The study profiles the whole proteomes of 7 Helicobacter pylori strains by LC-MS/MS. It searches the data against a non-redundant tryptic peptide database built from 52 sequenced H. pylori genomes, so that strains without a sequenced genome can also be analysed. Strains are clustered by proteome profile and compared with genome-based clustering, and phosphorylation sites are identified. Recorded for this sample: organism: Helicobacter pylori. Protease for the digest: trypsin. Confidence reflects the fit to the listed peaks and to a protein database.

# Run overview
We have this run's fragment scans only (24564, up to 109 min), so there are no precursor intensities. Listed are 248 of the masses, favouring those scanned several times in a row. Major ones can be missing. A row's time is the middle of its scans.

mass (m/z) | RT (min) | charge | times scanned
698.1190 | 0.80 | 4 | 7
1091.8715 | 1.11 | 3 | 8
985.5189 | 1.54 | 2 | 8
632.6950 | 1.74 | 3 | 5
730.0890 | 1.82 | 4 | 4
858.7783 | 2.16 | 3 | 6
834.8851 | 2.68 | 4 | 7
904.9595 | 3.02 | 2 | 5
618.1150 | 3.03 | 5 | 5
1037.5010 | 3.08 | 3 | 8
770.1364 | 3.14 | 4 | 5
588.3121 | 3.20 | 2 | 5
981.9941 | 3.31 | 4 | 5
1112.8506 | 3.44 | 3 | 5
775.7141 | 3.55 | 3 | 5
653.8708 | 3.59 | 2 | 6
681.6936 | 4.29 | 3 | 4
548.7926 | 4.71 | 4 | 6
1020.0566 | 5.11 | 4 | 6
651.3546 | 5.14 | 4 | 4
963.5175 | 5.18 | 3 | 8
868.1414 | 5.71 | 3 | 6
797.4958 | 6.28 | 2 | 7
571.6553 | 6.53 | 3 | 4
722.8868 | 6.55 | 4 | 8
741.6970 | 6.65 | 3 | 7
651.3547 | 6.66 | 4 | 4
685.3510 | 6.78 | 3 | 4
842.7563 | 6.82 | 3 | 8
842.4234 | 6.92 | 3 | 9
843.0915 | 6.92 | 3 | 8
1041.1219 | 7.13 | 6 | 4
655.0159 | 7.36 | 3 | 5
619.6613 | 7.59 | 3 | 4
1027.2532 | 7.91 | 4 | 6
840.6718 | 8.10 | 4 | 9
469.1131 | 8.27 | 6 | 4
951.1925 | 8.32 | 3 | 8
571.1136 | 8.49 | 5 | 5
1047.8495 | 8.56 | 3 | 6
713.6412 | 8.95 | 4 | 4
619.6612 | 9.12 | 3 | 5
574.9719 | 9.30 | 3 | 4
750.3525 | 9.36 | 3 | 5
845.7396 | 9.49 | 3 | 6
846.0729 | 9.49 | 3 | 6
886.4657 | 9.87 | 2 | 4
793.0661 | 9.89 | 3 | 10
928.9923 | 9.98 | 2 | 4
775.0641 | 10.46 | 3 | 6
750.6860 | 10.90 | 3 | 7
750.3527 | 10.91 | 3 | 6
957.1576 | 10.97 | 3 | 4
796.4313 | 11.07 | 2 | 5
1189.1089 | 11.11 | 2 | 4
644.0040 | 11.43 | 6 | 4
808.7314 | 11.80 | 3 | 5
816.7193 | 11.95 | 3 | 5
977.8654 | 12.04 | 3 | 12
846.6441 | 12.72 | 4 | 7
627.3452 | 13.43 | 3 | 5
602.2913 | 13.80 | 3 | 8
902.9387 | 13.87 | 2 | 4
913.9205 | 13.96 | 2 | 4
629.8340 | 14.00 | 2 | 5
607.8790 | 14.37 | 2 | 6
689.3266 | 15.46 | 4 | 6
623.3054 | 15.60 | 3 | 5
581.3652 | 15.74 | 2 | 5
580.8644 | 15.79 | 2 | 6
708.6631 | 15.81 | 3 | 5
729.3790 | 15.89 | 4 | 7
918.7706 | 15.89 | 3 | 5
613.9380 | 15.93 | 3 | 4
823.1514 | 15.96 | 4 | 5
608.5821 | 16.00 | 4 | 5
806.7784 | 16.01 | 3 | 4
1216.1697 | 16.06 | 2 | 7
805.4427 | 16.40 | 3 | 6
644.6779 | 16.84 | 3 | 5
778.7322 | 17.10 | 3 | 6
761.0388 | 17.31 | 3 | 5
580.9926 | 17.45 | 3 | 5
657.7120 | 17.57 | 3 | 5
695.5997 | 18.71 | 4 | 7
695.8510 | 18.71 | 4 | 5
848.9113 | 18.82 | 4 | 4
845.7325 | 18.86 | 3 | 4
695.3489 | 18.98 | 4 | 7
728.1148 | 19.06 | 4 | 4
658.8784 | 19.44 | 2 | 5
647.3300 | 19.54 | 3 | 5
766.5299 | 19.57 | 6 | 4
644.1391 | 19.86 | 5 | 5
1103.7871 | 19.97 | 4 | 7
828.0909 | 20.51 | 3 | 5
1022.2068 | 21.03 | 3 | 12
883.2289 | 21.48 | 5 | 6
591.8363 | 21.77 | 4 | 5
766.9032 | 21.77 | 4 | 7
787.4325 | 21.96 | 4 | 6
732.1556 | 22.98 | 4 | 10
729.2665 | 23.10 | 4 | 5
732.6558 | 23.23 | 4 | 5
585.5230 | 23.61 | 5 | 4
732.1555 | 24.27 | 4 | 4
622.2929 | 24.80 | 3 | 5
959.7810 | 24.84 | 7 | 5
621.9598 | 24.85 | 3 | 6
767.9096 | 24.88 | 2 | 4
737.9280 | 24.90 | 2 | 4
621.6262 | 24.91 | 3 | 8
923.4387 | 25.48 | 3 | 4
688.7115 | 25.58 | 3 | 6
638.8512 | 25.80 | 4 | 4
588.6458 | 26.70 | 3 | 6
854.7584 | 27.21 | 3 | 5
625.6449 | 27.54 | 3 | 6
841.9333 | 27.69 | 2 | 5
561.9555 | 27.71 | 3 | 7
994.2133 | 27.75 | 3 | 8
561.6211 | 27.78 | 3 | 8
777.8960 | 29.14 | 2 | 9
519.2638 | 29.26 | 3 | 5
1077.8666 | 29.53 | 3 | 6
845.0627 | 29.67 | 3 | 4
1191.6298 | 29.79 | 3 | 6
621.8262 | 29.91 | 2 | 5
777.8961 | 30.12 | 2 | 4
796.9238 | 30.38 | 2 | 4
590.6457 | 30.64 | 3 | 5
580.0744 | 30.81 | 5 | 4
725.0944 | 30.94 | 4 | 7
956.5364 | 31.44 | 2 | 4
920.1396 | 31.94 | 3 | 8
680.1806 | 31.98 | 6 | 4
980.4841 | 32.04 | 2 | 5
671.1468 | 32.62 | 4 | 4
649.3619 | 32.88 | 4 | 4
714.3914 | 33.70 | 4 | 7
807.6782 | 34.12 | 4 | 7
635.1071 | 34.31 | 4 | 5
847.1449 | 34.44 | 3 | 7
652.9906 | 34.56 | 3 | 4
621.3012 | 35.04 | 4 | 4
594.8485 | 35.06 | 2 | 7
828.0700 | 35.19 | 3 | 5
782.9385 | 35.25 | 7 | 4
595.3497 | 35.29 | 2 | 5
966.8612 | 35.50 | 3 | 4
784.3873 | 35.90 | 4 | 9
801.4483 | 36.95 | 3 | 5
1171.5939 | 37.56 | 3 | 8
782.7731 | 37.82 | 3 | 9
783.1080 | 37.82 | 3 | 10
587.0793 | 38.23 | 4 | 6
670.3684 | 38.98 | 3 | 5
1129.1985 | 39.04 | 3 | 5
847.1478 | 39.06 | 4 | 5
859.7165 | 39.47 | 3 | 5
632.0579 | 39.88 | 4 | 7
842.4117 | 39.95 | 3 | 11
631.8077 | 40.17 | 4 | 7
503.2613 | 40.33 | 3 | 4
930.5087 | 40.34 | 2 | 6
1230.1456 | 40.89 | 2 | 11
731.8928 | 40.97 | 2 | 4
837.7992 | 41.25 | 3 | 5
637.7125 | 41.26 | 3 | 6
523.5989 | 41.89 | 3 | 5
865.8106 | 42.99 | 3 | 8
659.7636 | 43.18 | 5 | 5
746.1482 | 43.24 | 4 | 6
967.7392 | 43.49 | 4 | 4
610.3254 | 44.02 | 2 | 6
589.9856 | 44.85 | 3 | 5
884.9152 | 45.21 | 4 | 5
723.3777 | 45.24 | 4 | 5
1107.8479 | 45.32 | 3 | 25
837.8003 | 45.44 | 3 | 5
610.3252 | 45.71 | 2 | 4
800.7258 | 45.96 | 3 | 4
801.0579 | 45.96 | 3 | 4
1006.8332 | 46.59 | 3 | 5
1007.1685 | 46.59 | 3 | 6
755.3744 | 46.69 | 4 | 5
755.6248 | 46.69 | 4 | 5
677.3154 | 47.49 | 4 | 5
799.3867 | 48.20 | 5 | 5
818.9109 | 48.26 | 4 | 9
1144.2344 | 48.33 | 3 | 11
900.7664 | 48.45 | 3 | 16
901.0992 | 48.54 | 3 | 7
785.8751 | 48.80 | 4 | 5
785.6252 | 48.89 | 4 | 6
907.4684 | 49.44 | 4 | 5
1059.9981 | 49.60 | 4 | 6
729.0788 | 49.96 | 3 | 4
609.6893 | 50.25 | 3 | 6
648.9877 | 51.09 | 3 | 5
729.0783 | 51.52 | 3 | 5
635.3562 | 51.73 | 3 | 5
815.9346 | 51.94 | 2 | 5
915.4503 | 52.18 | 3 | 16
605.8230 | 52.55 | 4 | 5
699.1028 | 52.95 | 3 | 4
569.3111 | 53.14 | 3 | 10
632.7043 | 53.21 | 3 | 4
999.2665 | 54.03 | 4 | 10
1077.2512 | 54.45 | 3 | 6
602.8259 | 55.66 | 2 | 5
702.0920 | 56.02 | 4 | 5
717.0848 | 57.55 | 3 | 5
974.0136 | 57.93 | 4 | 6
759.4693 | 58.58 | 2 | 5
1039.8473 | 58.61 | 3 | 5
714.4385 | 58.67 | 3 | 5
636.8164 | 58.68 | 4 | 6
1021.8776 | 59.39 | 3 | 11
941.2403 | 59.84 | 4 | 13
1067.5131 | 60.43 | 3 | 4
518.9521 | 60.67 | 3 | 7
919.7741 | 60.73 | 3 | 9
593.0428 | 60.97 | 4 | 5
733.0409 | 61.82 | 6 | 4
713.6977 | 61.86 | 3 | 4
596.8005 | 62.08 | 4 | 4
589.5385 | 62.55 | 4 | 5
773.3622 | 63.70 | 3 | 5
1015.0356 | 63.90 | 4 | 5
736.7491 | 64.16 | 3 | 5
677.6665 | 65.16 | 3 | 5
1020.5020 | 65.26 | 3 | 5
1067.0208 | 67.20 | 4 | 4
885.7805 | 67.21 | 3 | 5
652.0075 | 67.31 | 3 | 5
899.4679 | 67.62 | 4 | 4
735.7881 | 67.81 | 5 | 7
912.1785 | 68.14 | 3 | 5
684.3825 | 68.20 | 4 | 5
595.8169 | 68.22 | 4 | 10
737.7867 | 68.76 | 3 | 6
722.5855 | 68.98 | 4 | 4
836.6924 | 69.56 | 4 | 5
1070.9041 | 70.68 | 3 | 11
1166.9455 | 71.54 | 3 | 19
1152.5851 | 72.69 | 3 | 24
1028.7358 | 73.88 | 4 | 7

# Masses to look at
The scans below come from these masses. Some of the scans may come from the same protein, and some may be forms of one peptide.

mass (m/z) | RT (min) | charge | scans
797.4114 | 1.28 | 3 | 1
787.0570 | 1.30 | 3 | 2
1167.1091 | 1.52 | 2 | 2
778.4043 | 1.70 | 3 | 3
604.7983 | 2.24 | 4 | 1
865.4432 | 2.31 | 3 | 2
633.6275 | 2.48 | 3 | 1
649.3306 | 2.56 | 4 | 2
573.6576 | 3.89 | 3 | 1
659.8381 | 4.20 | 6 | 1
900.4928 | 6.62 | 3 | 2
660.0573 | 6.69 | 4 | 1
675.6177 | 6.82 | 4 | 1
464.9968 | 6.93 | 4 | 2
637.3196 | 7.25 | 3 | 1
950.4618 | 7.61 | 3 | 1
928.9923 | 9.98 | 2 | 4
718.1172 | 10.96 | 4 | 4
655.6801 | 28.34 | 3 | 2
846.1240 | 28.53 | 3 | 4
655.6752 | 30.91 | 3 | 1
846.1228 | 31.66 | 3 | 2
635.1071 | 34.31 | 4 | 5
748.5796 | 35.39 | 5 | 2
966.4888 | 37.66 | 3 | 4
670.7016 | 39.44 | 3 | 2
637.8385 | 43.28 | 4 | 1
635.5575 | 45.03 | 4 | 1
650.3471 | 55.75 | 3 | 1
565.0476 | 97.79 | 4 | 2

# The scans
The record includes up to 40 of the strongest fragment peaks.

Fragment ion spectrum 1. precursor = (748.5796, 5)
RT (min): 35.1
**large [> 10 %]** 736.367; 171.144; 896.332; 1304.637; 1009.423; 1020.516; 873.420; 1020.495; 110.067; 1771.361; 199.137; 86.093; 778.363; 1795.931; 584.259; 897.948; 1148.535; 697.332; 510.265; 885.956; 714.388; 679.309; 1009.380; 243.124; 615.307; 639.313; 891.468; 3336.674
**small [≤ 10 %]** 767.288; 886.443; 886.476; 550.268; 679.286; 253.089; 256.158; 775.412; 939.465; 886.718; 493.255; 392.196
Hits:
1. VVGFGANHLIEAIELEDHPFFVGVQFHPEFTSR 0.90
Protein: CTP synthase (pyrG, Q9ZM99)
Labelled peaks: 392.196 -> internal PFF, 510.265 -> y4, 615.307 -> y10-H2O^2+, 639.313 -> y5, 736.367 -> y6, 873.420 -> y7, 897.948 -> y15^2+, 1020.495 -> y8, 1148.535 -> y9, 1304.637 -> y11, 3336.674 -> y29

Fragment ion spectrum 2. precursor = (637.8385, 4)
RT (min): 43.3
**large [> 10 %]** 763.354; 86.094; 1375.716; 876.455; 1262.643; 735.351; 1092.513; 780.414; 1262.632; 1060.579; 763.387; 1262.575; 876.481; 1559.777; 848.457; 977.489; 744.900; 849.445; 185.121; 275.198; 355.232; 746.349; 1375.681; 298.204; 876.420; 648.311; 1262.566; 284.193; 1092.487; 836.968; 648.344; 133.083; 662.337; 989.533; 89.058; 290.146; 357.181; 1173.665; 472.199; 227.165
Hits:
1. YKDLQDIIAILGLDELSEEDKK 0.99
Protein: ATP synthase subunit beta (atpD, P55988)
Labelled peaks: 86.094 -> L/I immonium, 357.181 -> internal DLQ, 648.311 -> y5, 648.344 -> b5, 735.351 -> y6, 744.900 -> y13^2+, 746.349 -> b6-NH3, 763.354 -> b6, 780.414 -> y14^2+, 836.968 -> y15^2+, 848.457 -> y7, 876.455 -> b7, 977.489 -> y8, 989.533 -> b8, 1060.579 -> b9, 1092.513 -> y9, 1173.665 -> b10, 1262.632 -> y11, 1375.681 -> y12

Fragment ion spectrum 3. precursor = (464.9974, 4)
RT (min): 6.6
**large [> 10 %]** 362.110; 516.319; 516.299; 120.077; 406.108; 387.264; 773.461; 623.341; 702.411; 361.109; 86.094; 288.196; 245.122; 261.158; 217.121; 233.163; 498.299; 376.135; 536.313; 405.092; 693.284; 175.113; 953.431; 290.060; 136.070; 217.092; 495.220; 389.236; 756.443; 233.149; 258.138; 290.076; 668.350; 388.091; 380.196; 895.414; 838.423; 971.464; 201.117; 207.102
Hits:
1. IFPFYSESLASVEVLR 0.90
Protein: Large ribosomal subunit protein bL19 (rplS, P56044)
Labelled peaks: 86.094 -> L/I immonium, 233.163 -> a2, 261.158 -> b2, 498.299 -> y4-H2O, 516.319 -> y4, 668.350 -> b5, 702.411 -> y6, 756.443 -> y7-NH3, 773.461 -> y7, 953.431 -> b8-H2O, 971.464 -> b8

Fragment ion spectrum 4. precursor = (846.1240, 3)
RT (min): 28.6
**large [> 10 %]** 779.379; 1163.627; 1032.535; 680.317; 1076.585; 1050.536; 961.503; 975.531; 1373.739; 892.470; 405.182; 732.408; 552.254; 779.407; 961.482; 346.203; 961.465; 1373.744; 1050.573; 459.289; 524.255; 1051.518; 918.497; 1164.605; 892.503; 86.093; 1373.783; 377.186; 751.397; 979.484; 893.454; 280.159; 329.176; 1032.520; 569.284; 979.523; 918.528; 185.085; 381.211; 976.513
Hits:
1. [-17.0265]-QGVHFQVISALPSLTGSVC[+57.0215]LLQAK 0.99
Protein: a variant or close relative of Thiol peroxidase (tpx, Q9ZKE7)
Labelled peaks: 329.176 -> y3-NH3, 346.203 -> y3, 405.182 -> b4, 459.289 -> y4, 552.254 -> b5, 680.317 -> b6, 732.408 -> y6, 779.379 -> b7, 892.470 -> b8, 918.497 -> y8, 961.482 -> b9-H2O, 975.531 -> y9, 979.484 -> b9, 1032.520 -> b10-H2O, 1050.536 -> b10, 1076.585 -> y10, 1163.627 -> b11, 1373.744 -> y13

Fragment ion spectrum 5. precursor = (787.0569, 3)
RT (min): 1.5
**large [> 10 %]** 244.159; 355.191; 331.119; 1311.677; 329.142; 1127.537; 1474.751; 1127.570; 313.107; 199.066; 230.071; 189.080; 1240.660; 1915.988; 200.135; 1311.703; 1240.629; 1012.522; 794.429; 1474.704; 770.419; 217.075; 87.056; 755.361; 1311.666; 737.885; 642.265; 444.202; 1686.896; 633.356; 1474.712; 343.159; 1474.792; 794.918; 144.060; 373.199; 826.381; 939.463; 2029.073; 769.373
Hits:
1. DTNLNDVLYAIDNQHFIEPK 0.99
Protein: Serine/threonine-protein kinase CtkA (ctkA, Q9ZKJ5)
Labelled peaks: 87.056 -> N immonium, 331.119 -> b3, 343.159 -> internal LND, 355.191 -> y3-H2O, 444.202 -> b4, 633.356 -> y5, 737.885 -> y12^2+, 770.419 -> y6, 1012.522 -> y8, 1127.537 -> y9, 1240.629 -> y10, 1311.666 -> y11, 1474.751 -> y12, 1686.896 -> y14, 1915.988 -> y16, 2029.073 -> y17

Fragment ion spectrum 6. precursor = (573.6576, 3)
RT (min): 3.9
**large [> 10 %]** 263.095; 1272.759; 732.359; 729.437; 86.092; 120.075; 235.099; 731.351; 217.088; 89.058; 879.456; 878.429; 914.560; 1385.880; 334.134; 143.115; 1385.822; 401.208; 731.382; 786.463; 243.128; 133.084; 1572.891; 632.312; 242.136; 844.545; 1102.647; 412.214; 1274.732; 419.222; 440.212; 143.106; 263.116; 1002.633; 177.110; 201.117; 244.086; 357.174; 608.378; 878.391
Hits:
1. FDAIGLTSALQDLVKK 0.90
Protein: LTA synthase family protein (F7218_04850, A0A7K1P0G2)
Labelled peaks: 334.134 -> b3, 608.378 -> y11^2+, 786.463 -> y15^2+, 914.560 -> y8, 1102.647 -> y10, 1272.759 -> y12, 1385.822 -> y13, 1572.891 -> b15

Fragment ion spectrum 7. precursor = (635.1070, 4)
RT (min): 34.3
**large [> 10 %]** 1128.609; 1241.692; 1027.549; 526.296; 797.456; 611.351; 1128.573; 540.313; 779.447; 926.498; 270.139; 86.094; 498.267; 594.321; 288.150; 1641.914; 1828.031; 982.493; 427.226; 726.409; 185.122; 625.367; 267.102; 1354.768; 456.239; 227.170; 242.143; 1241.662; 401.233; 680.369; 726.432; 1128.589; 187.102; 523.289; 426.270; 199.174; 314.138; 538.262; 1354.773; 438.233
Hits:
1. IALQNAVSVSSLLLTTEATVHEIK 0.99
Protein: Chaperonin GroEL (groEL, P42383)
Labelled peaks: 86.094 -> L/I immonium, 426.270 -> b4, 523.289 -> b5-NH3, 526.296 -> y4, 540.313 -> b5, 594.321 -> b6-NH3, 611.351 -> b6, 625.367 -> y5, 726.409 -> y6, 779.447 -> b8-H2O, 797.456 -> b8, 926.498 -> y8, 1027.549 -> y9, 1128.589 -> y10, 1241.662 -> y11, 1354.768 -> y12, 1641.914 -> y15, 1828.031 -> y17

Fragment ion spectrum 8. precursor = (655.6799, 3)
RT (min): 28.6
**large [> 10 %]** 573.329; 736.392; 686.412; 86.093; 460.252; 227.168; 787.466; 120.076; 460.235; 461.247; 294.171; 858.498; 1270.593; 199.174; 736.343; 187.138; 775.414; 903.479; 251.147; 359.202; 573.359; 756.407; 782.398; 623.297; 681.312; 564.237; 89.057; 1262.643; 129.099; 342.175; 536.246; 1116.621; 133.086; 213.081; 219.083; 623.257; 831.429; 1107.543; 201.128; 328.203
Hits:
1. LIADSIAM[+15.9949]FEATLITPSR 0.90
Protein: Cytochrome-c peroxidase (HG562_07255, A0AAE7P742)
Labelled peaks: 342.175 -> y3-NH3, 359.202 -> y3, 460.252 -> y4, 573.329 -> y5, 686.412 -> y6, 787.466 -> y7, 831.429 -> b8, 858.498 -> y8, 1107.543 -> b10, 1116.621 -> y10-H2O

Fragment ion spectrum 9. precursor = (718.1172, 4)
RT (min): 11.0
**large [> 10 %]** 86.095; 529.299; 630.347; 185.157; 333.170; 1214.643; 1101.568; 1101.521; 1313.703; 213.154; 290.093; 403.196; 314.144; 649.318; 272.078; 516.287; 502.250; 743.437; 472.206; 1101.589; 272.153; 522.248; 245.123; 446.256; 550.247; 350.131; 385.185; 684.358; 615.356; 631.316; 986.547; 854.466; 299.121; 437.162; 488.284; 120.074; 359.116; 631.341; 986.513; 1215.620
Hits: none found

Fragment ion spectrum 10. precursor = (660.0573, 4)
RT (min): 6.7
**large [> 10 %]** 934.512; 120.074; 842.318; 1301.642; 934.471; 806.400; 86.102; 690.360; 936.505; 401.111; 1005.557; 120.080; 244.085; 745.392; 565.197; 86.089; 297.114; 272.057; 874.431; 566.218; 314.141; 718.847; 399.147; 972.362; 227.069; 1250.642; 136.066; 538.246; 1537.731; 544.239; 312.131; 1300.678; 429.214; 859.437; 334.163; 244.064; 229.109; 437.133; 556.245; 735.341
Hits:
1. QC[+57.0215]EFYNFLVGMNEAPFIC[+57.0215]NRK 0.60
Protein: Type IV secretion system protein CagE (cagE, Q48252), if the peptide is right
Labelled peaks: 120.080 -> F immonium, 401.111 -> b3-NH3, 565.197 -> b4, 690.360 -> y5, 718.847 -> y12^2+, 842.318 -> b6, 972.362 -> b7-NH3

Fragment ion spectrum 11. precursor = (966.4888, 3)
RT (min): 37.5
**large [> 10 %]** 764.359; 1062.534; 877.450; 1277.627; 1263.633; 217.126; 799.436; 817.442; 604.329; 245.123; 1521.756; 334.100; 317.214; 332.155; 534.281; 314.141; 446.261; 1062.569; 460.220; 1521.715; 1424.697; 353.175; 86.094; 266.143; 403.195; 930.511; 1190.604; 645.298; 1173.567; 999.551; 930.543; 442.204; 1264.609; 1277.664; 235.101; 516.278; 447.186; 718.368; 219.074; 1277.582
Hits:
1. LPSVSFSVISMDLPFSQGQIC[+57.0215]GTEGIK 0.98
Protein: a variant or close relative of Thiol peroxidase (tpx, Q9ZKE7)
Labelled peaks: 86.094 -> L/I immonium, 317.214 -> y3, 446.261 -> y4, 460.220 -> internal PFSQ, 604.329 -> y6, 645.298 -> internal PFSQGQ, 718.368 -> b7, 764.359 -> y7, 799.436 -> b8-H2O, 817.442 -> b8, 877.450 -> y8, 930.543 -> b9, 999.551 -> b10-H2O, 1062.534 -> y10, 1173.567 -> y11-NH3, 1190.604 -> y11, 1263.633 -> b12, 1277.627 -> y12, 1424.697 -> y13, 1521.756 -> y14

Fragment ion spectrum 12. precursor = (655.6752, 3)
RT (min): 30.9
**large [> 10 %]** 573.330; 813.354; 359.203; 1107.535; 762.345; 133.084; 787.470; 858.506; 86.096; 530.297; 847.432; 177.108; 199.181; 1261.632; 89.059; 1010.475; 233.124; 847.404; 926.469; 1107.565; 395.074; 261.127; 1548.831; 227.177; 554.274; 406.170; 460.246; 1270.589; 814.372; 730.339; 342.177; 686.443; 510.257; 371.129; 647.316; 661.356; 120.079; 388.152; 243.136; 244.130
Same precursor as scan 8, but 2 min later. Recurring here: that scan's b10, y3, y4, y5, y7 and y8.
Hits:
1. LIADSIAM[+15.9949]FEATLITPSR 0.90
Protein: Cytochrome-c peroxidase (HG562_07255, A0AAE7P742)
Labelled peaks: 86.096 -> L/I immonium, 120.079 -> F immonium, 199.181 -> a2, 227.177 -> b2, 342.177 -> y3-NH3, 359.203 -> y3, 460.246 -> y4, 573.330 -> y5, 787.470 -> y7, 858.506 -> y8, 926.469 -> y17^2+, 1107.535 -> b10, 1261.632 -> b12-H2O

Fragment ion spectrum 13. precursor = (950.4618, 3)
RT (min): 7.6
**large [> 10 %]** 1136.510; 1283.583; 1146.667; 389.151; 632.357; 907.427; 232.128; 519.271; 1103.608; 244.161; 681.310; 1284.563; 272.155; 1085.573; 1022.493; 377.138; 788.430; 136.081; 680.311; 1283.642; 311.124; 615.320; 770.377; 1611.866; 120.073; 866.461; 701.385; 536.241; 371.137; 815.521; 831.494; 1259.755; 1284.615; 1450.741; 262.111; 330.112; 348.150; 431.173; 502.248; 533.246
Hits:
1. [+57.0215]-NPHLLSSPTVYNSVFNDVQFWDGR 0.20
2. NPH[+57.0215]LLSSPTVYNSVFNDVQFWDGR 0.15
The site of the modification is ambiguous.
Protein: Cytochrome-c peroxidase (HG562_07255, A0AAE7P742), if the peptide is right
Labelled peaks under the best match: 389.151 -> b3-NH3, 502.248 -> b4-NH3, 519.271 -> b4, 533.246 -> y4, 615.320 -> b5-NH3, 632.357 -> b5, 680.311 -> y5, 701.385 -> b6-H2O, 907.427 -> y7, 1022.493 -> y17^2+, 1085.573 -> b10-H2O, 1136.510 -> y9, 1283.583 -> y10

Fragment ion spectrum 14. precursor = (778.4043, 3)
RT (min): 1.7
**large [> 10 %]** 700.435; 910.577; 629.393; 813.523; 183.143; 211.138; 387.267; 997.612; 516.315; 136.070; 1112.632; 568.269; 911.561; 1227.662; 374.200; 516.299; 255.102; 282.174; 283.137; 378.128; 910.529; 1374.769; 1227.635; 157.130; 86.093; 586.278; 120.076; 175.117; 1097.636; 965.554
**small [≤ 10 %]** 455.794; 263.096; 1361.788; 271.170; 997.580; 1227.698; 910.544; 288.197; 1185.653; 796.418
Hits:
1. ALNGTEPIYFDDSPLALEVIR 0.99
Protein: Threonine--tRNA ligase (thrS, P56071)
Labelled peaks: 175.117 -> y1, 378.128 -> internal FDD, 387.267 -> y3, 455.794 -> y8^2+, 516.315 -> y4, 568.269 -> b6-H2O, 586.278 -> b6, 629.393 -> y5, 700.435 -> y6, 796.418 -> b8, 813.523 -> y7, 910.577 -> y8, 997.612 -> y9, 1112.632 -> y10, 1227.662 -> y11

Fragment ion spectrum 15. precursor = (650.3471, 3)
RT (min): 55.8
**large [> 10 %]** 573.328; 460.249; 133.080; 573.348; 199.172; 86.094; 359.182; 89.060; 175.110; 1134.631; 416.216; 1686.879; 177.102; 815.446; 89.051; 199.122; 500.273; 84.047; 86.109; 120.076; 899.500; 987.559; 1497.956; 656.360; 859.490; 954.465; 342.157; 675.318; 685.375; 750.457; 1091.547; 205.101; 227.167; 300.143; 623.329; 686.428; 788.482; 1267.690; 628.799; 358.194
Relative to scan 12, this peptide measures about 15.98 Da lighter. The peaks in common include that scan's y4 and y5. Moved by the same mass: scan 12's b10 to 1091.547.
Hits:
1. LIADSIAMFEATLITPSR 0.90
Protein: Cytochrome-c peroxidase (HG562_07255, A0AAE7P742)
Labelled peaks: 86.094 -> L/I immonium, 460.249 -> y4, 500.273 -> b5, 573.328 -> y5, 686.428 -> y6, 815.446 -> b8, 987.559 -> y9, 1091.547 -> b10, 1134.631 -> y10

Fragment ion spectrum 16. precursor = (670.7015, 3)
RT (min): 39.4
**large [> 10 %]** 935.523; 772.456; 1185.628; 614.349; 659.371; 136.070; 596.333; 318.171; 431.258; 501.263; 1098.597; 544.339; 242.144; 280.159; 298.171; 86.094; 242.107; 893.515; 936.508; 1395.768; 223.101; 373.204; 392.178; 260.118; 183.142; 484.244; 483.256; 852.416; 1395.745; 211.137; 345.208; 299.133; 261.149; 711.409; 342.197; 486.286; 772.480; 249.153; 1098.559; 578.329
Hits: unidentified
Seems to contain ions of: LQTSAIPLSYYLDILGNK (3+, m/z 670.37): 431.258 -> y4, 501.263 -> b5, 614.349 -> b6, 659.371 -> y6, 772.456 -> y7, 935.523 -> y8, 1395.745 -> y12

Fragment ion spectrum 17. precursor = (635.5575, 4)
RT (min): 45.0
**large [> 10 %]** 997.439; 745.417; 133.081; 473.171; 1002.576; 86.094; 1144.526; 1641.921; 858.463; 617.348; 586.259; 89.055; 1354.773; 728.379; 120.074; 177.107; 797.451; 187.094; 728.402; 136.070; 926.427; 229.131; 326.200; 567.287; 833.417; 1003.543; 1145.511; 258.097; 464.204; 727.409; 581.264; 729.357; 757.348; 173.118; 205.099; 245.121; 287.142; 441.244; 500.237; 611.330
Hits:
1. [+57.0215]-YDHIPENAFYMVGSIQEVLEK 0.25
2. YDH[+57.0215]IPENAFYMVGSIQEVLEK 0.10
The site of the modification is ambiguous.
Protein: ATP synthase subunit beta (atpD, P55988), if the peptide is right
Labelled peaks under the best match: 86.094 -> L/I immonium, 473.171 -> b3, 586.259 -> b4, 617.348 -> y5, 727.409 -> y6-H2O, 728.379 -> y6-NH3, 745.417 -> y6, 997.439 -> b8, 1144.526 -> b9

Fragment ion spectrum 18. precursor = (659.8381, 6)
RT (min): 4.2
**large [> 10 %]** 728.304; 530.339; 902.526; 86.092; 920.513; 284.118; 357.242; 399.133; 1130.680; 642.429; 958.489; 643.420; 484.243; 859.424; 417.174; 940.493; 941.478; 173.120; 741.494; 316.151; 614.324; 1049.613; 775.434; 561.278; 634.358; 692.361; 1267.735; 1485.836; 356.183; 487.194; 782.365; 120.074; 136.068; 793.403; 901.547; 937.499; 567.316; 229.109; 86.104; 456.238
Hits:
1. NGSITSVQAVYVPADDLTDPAPASVFAHLDATTVLNRK 0.60
Protein: ATP synthase subunit beta (atpD, P55988), if the peptide is right
Labelled peaks: 530.339 -> y4, 634.358 -> y11^2+, 902.526 -> y8, 920.513 -> y17^2+, 1267.735 -> y11, 1485.836 -> y13

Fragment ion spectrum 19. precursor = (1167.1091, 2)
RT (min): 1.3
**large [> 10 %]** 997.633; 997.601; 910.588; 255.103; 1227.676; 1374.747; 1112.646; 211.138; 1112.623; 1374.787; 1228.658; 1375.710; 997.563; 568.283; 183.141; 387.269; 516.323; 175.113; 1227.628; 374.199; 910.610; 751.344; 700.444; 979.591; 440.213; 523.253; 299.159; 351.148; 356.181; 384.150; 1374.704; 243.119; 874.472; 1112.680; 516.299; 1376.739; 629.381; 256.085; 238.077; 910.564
The same neutral mass as scan 14, in a different charge state and at about the same time. Shared peaks include that scan's y3, y4, y6, y8, y9, y10 and y11.
Hits:
1. ALNGTEPIYFDDSPLALEVIR 0.90
Protein: Threonine--tRNA ligase (thrS, P56071)
Labelled peaks: 387.269 -> y3, 440.213 -> b5-NH3, 516.323 -> y4, 568.283 -> b6-H2O, 700.444 -> y6, 874.472 -> y15^2+, 910.564 -> y8, 979.591 -> y9-H2O, 997.601 -> y9, 1112.623 -> y10, 1227.676 -> y11, 1374.747 -> y12

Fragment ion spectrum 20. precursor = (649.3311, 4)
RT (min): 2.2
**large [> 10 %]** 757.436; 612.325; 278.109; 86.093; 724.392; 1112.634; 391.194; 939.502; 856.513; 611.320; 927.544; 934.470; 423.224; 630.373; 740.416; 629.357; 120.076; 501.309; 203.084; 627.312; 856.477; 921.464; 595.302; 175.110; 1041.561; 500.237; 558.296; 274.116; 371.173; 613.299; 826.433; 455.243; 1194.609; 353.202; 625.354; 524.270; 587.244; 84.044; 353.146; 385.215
Hits:
1. YNILAQSGSFAMAQANAVQQNVLR 0.90
Protein: Flagellin B (flaB, Q07911)
Labelled peaks: 84.044 -> Q-NH3 immonium, 278.109 -> b2, 391.194 -> b3, 501.309 -> y4, 558.296 -> b5-NH3, 612.325 -> y11-NH3^2+, 740.416 -> y6-NH3, 757.436 -> y6, 856.513 -> y7, 927.544 -> y8, 934.470 -> b9, 1041.561 -> y9, 1112.634 -> y10

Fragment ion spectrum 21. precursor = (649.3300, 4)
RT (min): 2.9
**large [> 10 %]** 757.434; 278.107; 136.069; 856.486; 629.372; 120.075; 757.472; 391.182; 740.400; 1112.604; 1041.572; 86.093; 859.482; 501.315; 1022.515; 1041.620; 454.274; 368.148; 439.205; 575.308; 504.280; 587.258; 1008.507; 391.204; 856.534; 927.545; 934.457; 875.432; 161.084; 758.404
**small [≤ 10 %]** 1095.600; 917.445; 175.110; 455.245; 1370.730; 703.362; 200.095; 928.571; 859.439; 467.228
The same precursor as scan 20. Shared peaks include that scan's b3, b9, y4, y6, y8 and y9.
Hits:
1. YNILAQSGSFAMAQANAVQQNVLR 0.90
Protein: Flagellin B (flaB, Q07911)
Labelled peaks: 391.204 -> b3, 501.315 -> y4, 504.280 -> b4, 575.308 -> b5, 629.372 -> y5, 740.400 -> y6-NH3, 757.434 -> y6, 856.486 -> y7, 917.445 -> b9-NH3, 927.545 -> y8, 934.457 -> b9, 1041.572 -> y9, 1095.600 -> y10-NH3, 1112.604 -> y10

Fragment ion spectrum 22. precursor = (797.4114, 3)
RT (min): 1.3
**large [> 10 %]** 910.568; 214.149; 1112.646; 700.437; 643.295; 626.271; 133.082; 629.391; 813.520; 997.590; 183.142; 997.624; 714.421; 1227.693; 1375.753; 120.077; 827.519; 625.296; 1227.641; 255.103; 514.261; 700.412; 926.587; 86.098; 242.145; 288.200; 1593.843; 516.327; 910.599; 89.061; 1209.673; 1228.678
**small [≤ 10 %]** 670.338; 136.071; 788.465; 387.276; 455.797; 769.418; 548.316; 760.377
Relative to scan 19, the neutral mass is about 57.01 Da heavier. Recurring here: that scan's y3, y6, y8, y9 and y10.
Hits:
1. [+57.0215]-ALNGTEPIYFDDSPLALEVIR 0.70
Protein: Threonine--tRNA ligase (thrS, P56071), if the peptide is right
Labelled peaks: 86.098 -> L/I immonium, 242.145 -> b2, 288.200 -> y2, 387.276 -> y3, 455.797 -> y8^2+, 514.261 -> b5, 548.316 -> y10-NH3^2+, 625.296 -> b6-H2O, 626.271 -> b6-NH3, 629.391 -> y5, 643.295 -> b6, 700.437 -> y6, 813.520 -> y7, 910.568 -> y8, 997.590 -> y9, 1112.646 -> y10, 1227.641 -> y11

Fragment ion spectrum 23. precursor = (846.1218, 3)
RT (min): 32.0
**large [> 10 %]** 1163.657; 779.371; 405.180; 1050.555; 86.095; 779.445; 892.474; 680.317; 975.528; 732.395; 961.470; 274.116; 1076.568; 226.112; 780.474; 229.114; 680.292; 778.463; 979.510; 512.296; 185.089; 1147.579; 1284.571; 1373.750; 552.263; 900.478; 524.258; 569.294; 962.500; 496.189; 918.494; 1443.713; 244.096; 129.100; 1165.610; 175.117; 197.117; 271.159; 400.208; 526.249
Same precursor as scan 4, but 3 min later. Recurring here: that scan's b7, b8, b10, y6, y8, y9, y10 and y13.
Hits:
1. [-17.0265]-QGVHFQVISALPSLTGSVC[+57.0215]LLQAK 0.90
Protein: a variant or close relative of Thiol peroxidase (tpx, Q9ZKE7)
Labelled peaks: 86.095 -> L/I immonium, 552.263 -> b5, 680.317 -> b6, 732.395 -> y6, 779.371 -> b7, 779.445 -> y15^2+, 892.474 -> b8, 918.494 -> y8, 961.470 -> b9-H2O, 975.528 -> y9, 979.510 -> b9, 1050.555 -> b10, 1076.568 -> y10, 1373.750 -> y13

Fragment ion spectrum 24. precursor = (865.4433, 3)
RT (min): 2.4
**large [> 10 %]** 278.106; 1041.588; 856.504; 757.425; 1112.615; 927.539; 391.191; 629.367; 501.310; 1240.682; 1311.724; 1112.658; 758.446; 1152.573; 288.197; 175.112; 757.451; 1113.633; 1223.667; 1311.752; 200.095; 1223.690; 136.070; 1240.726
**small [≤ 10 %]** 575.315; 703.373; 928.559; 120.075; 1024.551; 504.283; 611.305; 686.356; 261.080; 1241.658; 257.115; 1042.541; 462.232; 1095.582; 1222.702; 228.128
The same neutral mass as scan 20, in a different charge state and at about the same time. Shared peaks include scan 20's b3, y4, y6, y7, y8 and y10.
Hits:
1. YNILAQSGSFAMAQANAVQQNVLR 0.99
Protein: Flagellin B (flaB, Q07911)
Labelled peaks: 391.191 -> b3, 501.310 -> y4, 504.283 -> b4, 575.315 -> b5, 629.367 -> y5, 686.356 -> b6-NH3, 703.373 -> b6, 757.425 -> y6, 856.504 -> y7, 927.539 -> y8, 1024.551 -> y9-NH3, 1041.588 -> y9, 1095.582 -> y10-NH3, 1112.615 -> y10, 1152.573 -> b11, 1223.667 -> y11-NH3, 1240.682 -> y11, 1311.724 -> y12

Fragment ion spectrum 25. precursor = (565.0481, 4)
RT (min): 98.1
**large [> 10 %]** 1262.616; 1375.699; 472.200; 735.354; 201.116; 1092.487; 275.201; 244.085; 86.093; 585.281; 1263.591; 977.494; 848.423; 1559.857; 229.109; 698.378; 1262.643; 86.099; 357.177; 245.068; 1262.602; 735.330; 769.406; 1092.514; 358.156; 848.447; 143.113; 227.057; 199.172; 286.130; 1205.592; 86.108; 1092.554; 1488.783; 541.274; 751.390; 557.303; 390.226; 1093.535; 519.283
Relative to scan 2, this peptide measures about 291.16 Da lighter. Shared peaks include that scan's y6, y7, y8, y9, y11 and y12. Shifted by that mass: scan 2's b5 to 357.177 (b3 here), b6 to 472.200 (b4 here), b7 to 585.281 (b5 here), b8 to 698.378 (b6 here), b9 to 769.406 (b7 here).
Hits:
1. DLQDIIAILGLDELSEEDKK 0.99
Protein: ATP synthase subunit beta (atpD, P55988)
Labelled peaks: 86.099 -> L/I immonium, 357.177 -> b3, 472.200 -> b4, 519.283 -> y4, 585.281 -> b5, 698.378 -> b6, 735.354 -> y6, 751.390 -> b7-H2O, 769.406 -> b7, 848.447 -> y7, 977.494 -> y8, 1092.514 -> y9, 1205.592 -> y10, 1262.616 -> y11, 1375.699 -> y12, 1488.783 -> y13

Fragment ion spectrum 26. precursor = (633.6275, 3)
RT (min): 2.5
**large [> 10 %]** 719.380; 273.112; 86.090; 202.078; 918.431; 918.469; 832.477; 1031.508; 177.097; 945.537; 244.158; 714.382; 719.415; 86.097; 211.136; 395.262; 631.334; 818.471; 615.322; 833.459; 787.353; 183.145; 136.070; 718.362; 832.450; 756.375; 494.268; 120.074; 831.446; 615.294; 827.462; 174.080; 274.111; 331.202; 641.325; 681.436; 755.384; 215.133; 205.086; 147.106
Hits:
1. GFAYNEWLYNFYSPK 0.90
Protein: Outer membrane beta-barrel protein HofF (hofF, A0ABD7CCT8)
Labelled peaks: 86.097 -> L/I immonium, 331.202 -> y3, 494.268 -> y4, 641.325 -> y5, 755.384 -> y6, 918.431 -> y7, 1031.508 -> y8

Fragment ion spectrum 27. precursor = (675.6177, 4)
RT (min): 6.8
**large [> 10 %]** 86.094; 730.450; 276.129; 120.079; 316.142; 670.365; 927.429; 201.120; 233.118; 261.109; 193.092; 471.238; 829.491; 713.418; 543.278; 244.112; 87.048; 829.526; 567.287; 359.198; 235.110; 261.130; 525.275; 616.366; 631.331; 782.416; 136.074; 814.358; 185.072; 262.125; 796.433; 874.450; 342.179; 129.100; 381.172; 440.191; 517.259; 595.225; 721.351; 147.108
Hits:
1. SLDVQITGLPYINDNNLVNSGVILK 0.60
Protein: LTA synthase family protein (F7218_04850, A0A7K1P0G2), if the peptide is right
Labelled peaks: 86.094 -> L/I immonium, 136.074 -> Y immonium, 201.120 -> b2, 342.179 -> internal NNL, 525.275 -> b5-H2O, 543.278 -> b5, 713.418 -> y7-NH3, 730.450 -> y7, 796.433 -> b8-H2O, 829.526 -> y8

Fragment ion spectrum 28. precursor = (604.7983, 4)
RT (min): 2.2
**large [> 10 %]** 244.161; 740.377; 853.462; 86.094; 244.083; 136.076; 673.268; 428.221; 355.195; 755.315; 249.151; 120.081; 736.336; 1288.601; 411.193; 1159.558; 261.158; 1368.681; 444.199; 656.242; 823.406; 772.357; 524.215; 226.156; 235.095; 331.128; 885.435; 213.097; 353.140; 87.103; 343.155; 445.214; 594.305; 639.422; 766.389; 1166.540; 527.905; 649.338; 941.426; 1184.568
Hits:
1. DTNLNDVLYAIDNQH[+57.0215]FIEPK 0.30
2. DTNLNDVLYAID[+57.0215]NQHFIEPK 0.05
The site of the modification is ambiguous.
Protein: Serine/threonine-protein kinase CtkA (ctkA, Q9ZKJ5), if the peptide is right
Labelled peaks under the best match: 86.094 -> L/I immonium, 120.081 -> F immonium, 136.076 -> Y immonium, 226.156 -> y2-H2O, 244.161 -> y2, 331.128 -> b3, 355.195 -> y3-H2O, 649.338 -> y10^2+, 656.242 -> b6-NH3, 673.268 -> b6, 755.315 -> b7-NH3, 766.389 -> y12^2+, 772.357 -> b7, 885.435 -> b8, 1166.540 -> y9-H2O, 1184.568 -> y9, 1368.681 -> y11

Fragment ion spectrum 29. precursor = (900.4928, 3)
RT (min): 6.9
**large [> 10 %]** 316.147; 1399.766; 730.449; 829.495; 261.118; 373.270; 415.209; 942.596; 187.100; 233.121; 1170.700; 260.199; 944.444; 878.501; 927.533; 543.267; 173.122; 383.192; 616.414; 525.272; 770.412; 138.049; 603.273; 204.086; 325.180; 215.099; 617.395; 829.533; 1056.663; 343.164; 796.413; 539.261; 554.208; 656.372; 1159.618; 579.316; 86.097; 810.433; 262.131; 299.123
Hits:
1. SLDVQITGLPYINDNNLVNSGVILK 0.90
Protein: LTA synthase family protein (F7218_04850, A0A7K1P0G2)
Labelled peaks: 86.097 -> L/I immonium, 260.199 -> y2, 316.147 -> b3, 343.164 -> internal DVQ, 525.272 -> b5-H2O, 543.267 -> b5, 616.414 -> y6, 656.372 -> b6, 730.449 -> y7, 796.413 -> b8-H2O, 829.533 -> y8, 927.533 -> b9, 942.596 -> y9, 1056.663 -> y10, 1170.700 -> y11, 1399.766 -> y13

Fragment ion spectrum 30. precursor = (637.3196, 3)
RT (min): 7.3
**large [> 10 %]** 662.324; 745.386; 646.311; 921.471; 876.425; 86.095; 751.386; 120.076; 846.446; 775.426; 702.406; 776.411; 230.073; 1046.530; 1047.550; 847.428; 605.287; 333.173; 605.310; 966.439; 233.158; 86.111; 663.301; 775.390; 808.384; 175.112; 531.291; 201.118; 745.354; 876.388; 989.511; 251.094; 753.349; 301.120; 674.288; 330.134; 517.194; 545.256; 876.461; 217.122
Hits:
1. DSHLGQIIGIMVDNELR 0.90
Protein: Phosphatidylglycerol--prolipoprotein diacylglyceryl transferase (lgt, O25609)
Labelled peaks: 86.095 -> L/I immonium, 531.291 -> y4, 646.311 -> y5, 745.386 -> y6, 846.446 -> b8-H2O, 847.428 -> b8-NH3, 876.425 -> y7, 921.471 -> b9, 989.511 -> y8, 1046.530 -> y9

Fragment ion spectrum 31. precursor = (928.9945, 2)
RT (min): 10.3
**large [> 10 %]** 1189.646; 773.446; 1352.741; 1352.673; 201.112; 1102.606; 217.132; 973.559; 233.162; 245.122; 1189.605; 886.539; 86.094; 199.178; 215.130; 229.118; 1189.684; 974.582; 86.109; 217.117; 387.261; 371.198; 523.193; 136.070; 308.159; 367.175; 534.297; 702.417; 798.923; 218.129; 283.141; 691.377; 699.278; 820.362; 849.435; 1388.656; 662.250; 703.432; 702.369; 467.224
Hits:
1. IFPFYSESLASVEVLR 0.90
Protein: Large ribosomal subunit protein bL19 (rplS, P56044)
Labelled peaks: 86.094 -> L/I immonium, 233.162 -> a2, 702.417 -> y6, 773.446 -> y7, 798.923 -> y14^2+, 886.539 -> y8, 973.559 -> y9, 1102.606 -> y10, 1189.646 -> y11

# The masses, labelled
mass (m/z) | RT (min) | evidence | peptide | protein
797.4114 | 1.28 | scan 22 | [+57.0215]-ALNGTEPIYFDDSPLALEVIR (uncertain) | thrS, if the peptide is right
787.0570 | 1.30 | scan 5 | DTNLNDVLYAIDNQHFIEPK | ctkA
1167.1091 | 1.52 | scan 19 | ALNGTEPIYFDDSPLALEVIR | thrS
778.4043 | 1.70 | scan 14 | ALNGTEPIYFDDSPLALEVIR | thrS
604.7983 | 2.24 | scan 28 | DTNLNDVLYAIDNQH[+57.0215]FIEPK (only a guess) | ctkA, if the peptide is right
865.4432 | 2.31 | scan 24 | YNILAQSGSFAMAQANAVQQNVLR | flaB
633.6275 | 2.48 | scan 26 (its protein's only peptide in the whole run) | GFAYNEWLYNFYSPK | hofF (rests on one peptide)
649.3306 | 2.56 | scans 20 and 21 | YNILAQSGSFAMAQANAVQQNVLR | flaB
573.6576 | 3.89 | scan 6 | FDAIGLTSALQDLVKK | LTA synthase family protein (A0A7K1P0G2)
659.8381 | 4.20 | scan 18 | NGSITSVQAVYVPADDLTDPAPASVFAHLDATTVLNRK (uncertain) | atpD, if the peptide is right
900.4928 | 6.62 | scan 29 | SLDVQITGLPYINDNNLVNSGVILK | LTA synthase family protein (A0A7K1P0G2)
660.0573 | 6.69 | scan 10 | QC[+57.0215]EFYNFLVGMNEAPFIC[+57.0215]NRK (uncertain) | cagE, if the peptide is right
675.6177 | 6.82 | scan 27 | SLDVQITGLPYINDNNLVNSGVILK (uncertain) | LTA synthase family protein (A0A7K1P0G2), if the peptide is right
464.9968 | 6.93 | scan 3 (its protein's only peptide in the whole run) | IFPFYSESLASVEVLR | rplS (rests on one peptide)
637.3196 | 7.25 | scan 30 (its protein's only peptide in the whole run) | DSHLGQIIGIMVDNELR | lgt (rests on one peptide)
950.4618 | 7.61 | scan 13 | [+57.0215]-NPHLLSSPTVYNSVFNDVQFWDGR (only a guess) | Cytochrome-c peroxidase (A0AAE7P742), if the peptide is right
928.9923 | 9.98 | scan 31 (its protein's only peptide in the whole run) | IFPFYSESLASVEVLR | rplS (rests on one peptide)
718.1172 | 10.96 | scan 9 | unlabelled | -
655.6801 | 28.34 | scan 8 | LIADSIAM[+15.9949]FEATLITPSR | Cytochrome-c peroxidase (A0AAE7P742)
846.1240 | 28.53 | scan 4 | [-17.0265]-QGVHFQVISALPSLTGSVC[+57.0215]LLQAK | a variant or close relative of tpx
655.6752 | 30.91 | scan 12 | LIADSIAM[+15.9949]FEATLITPSR | Cytochrome-c peroxidase (A0AAE7P742)
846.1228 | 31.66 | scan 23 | [-17.0265]-QGVHFQVISALPSLTGSVC[+57.0215]LLQAK | a variant or close relative of tpx
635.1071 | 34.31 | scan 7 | IALQNAVSVSSLLLTTEATVHEIK | groEL
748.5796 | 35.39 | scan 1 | VVGFGANHLIEAIELEDHPFFVGVQFHPEFTSR | pyrG
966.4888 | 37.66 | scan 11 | LPSVSFSVISMDLPFSQGQIC[+57.0215]GTEGIK | a variant or close relative of tpx
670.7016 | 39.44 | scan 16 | unlabelled | -
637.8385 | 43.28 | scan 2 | YKDLQDIIAILGLDELSEEDKK | atpD
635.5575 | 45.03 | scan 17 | [+57.0215]-YDHIPENAFYMVGSIQEVLEK (only a guess) | atpD, if the peptide is right
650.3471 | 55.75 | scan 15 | LIADSIAMFEATLITPSR | Cytochrome-c peroxidase (A0AAE7P742)
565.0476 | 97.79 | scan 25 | DLQDIIAILGLDELSEEDKK | atpD

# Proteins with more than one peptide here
- Scans 2 and 25: 2 peptides of ATP synthase subunit beta (atpD, P55988). These scans cover residues 374-395 of its 469 residues. Scans 17 and 18 may belong here too.
- Scans 4, 11 and 23: 2 peptides of Thiol peroxidase (tpx, Q9ZKE7) or of its close relatives.
- Scans 6 and 29: 2 peptides of LTA synthase family protein (F7218_04850, A0A7K1P0G2). These scans cover residues 310-325 and 344-368 of its 675 residues. Scan 27 may belong here too.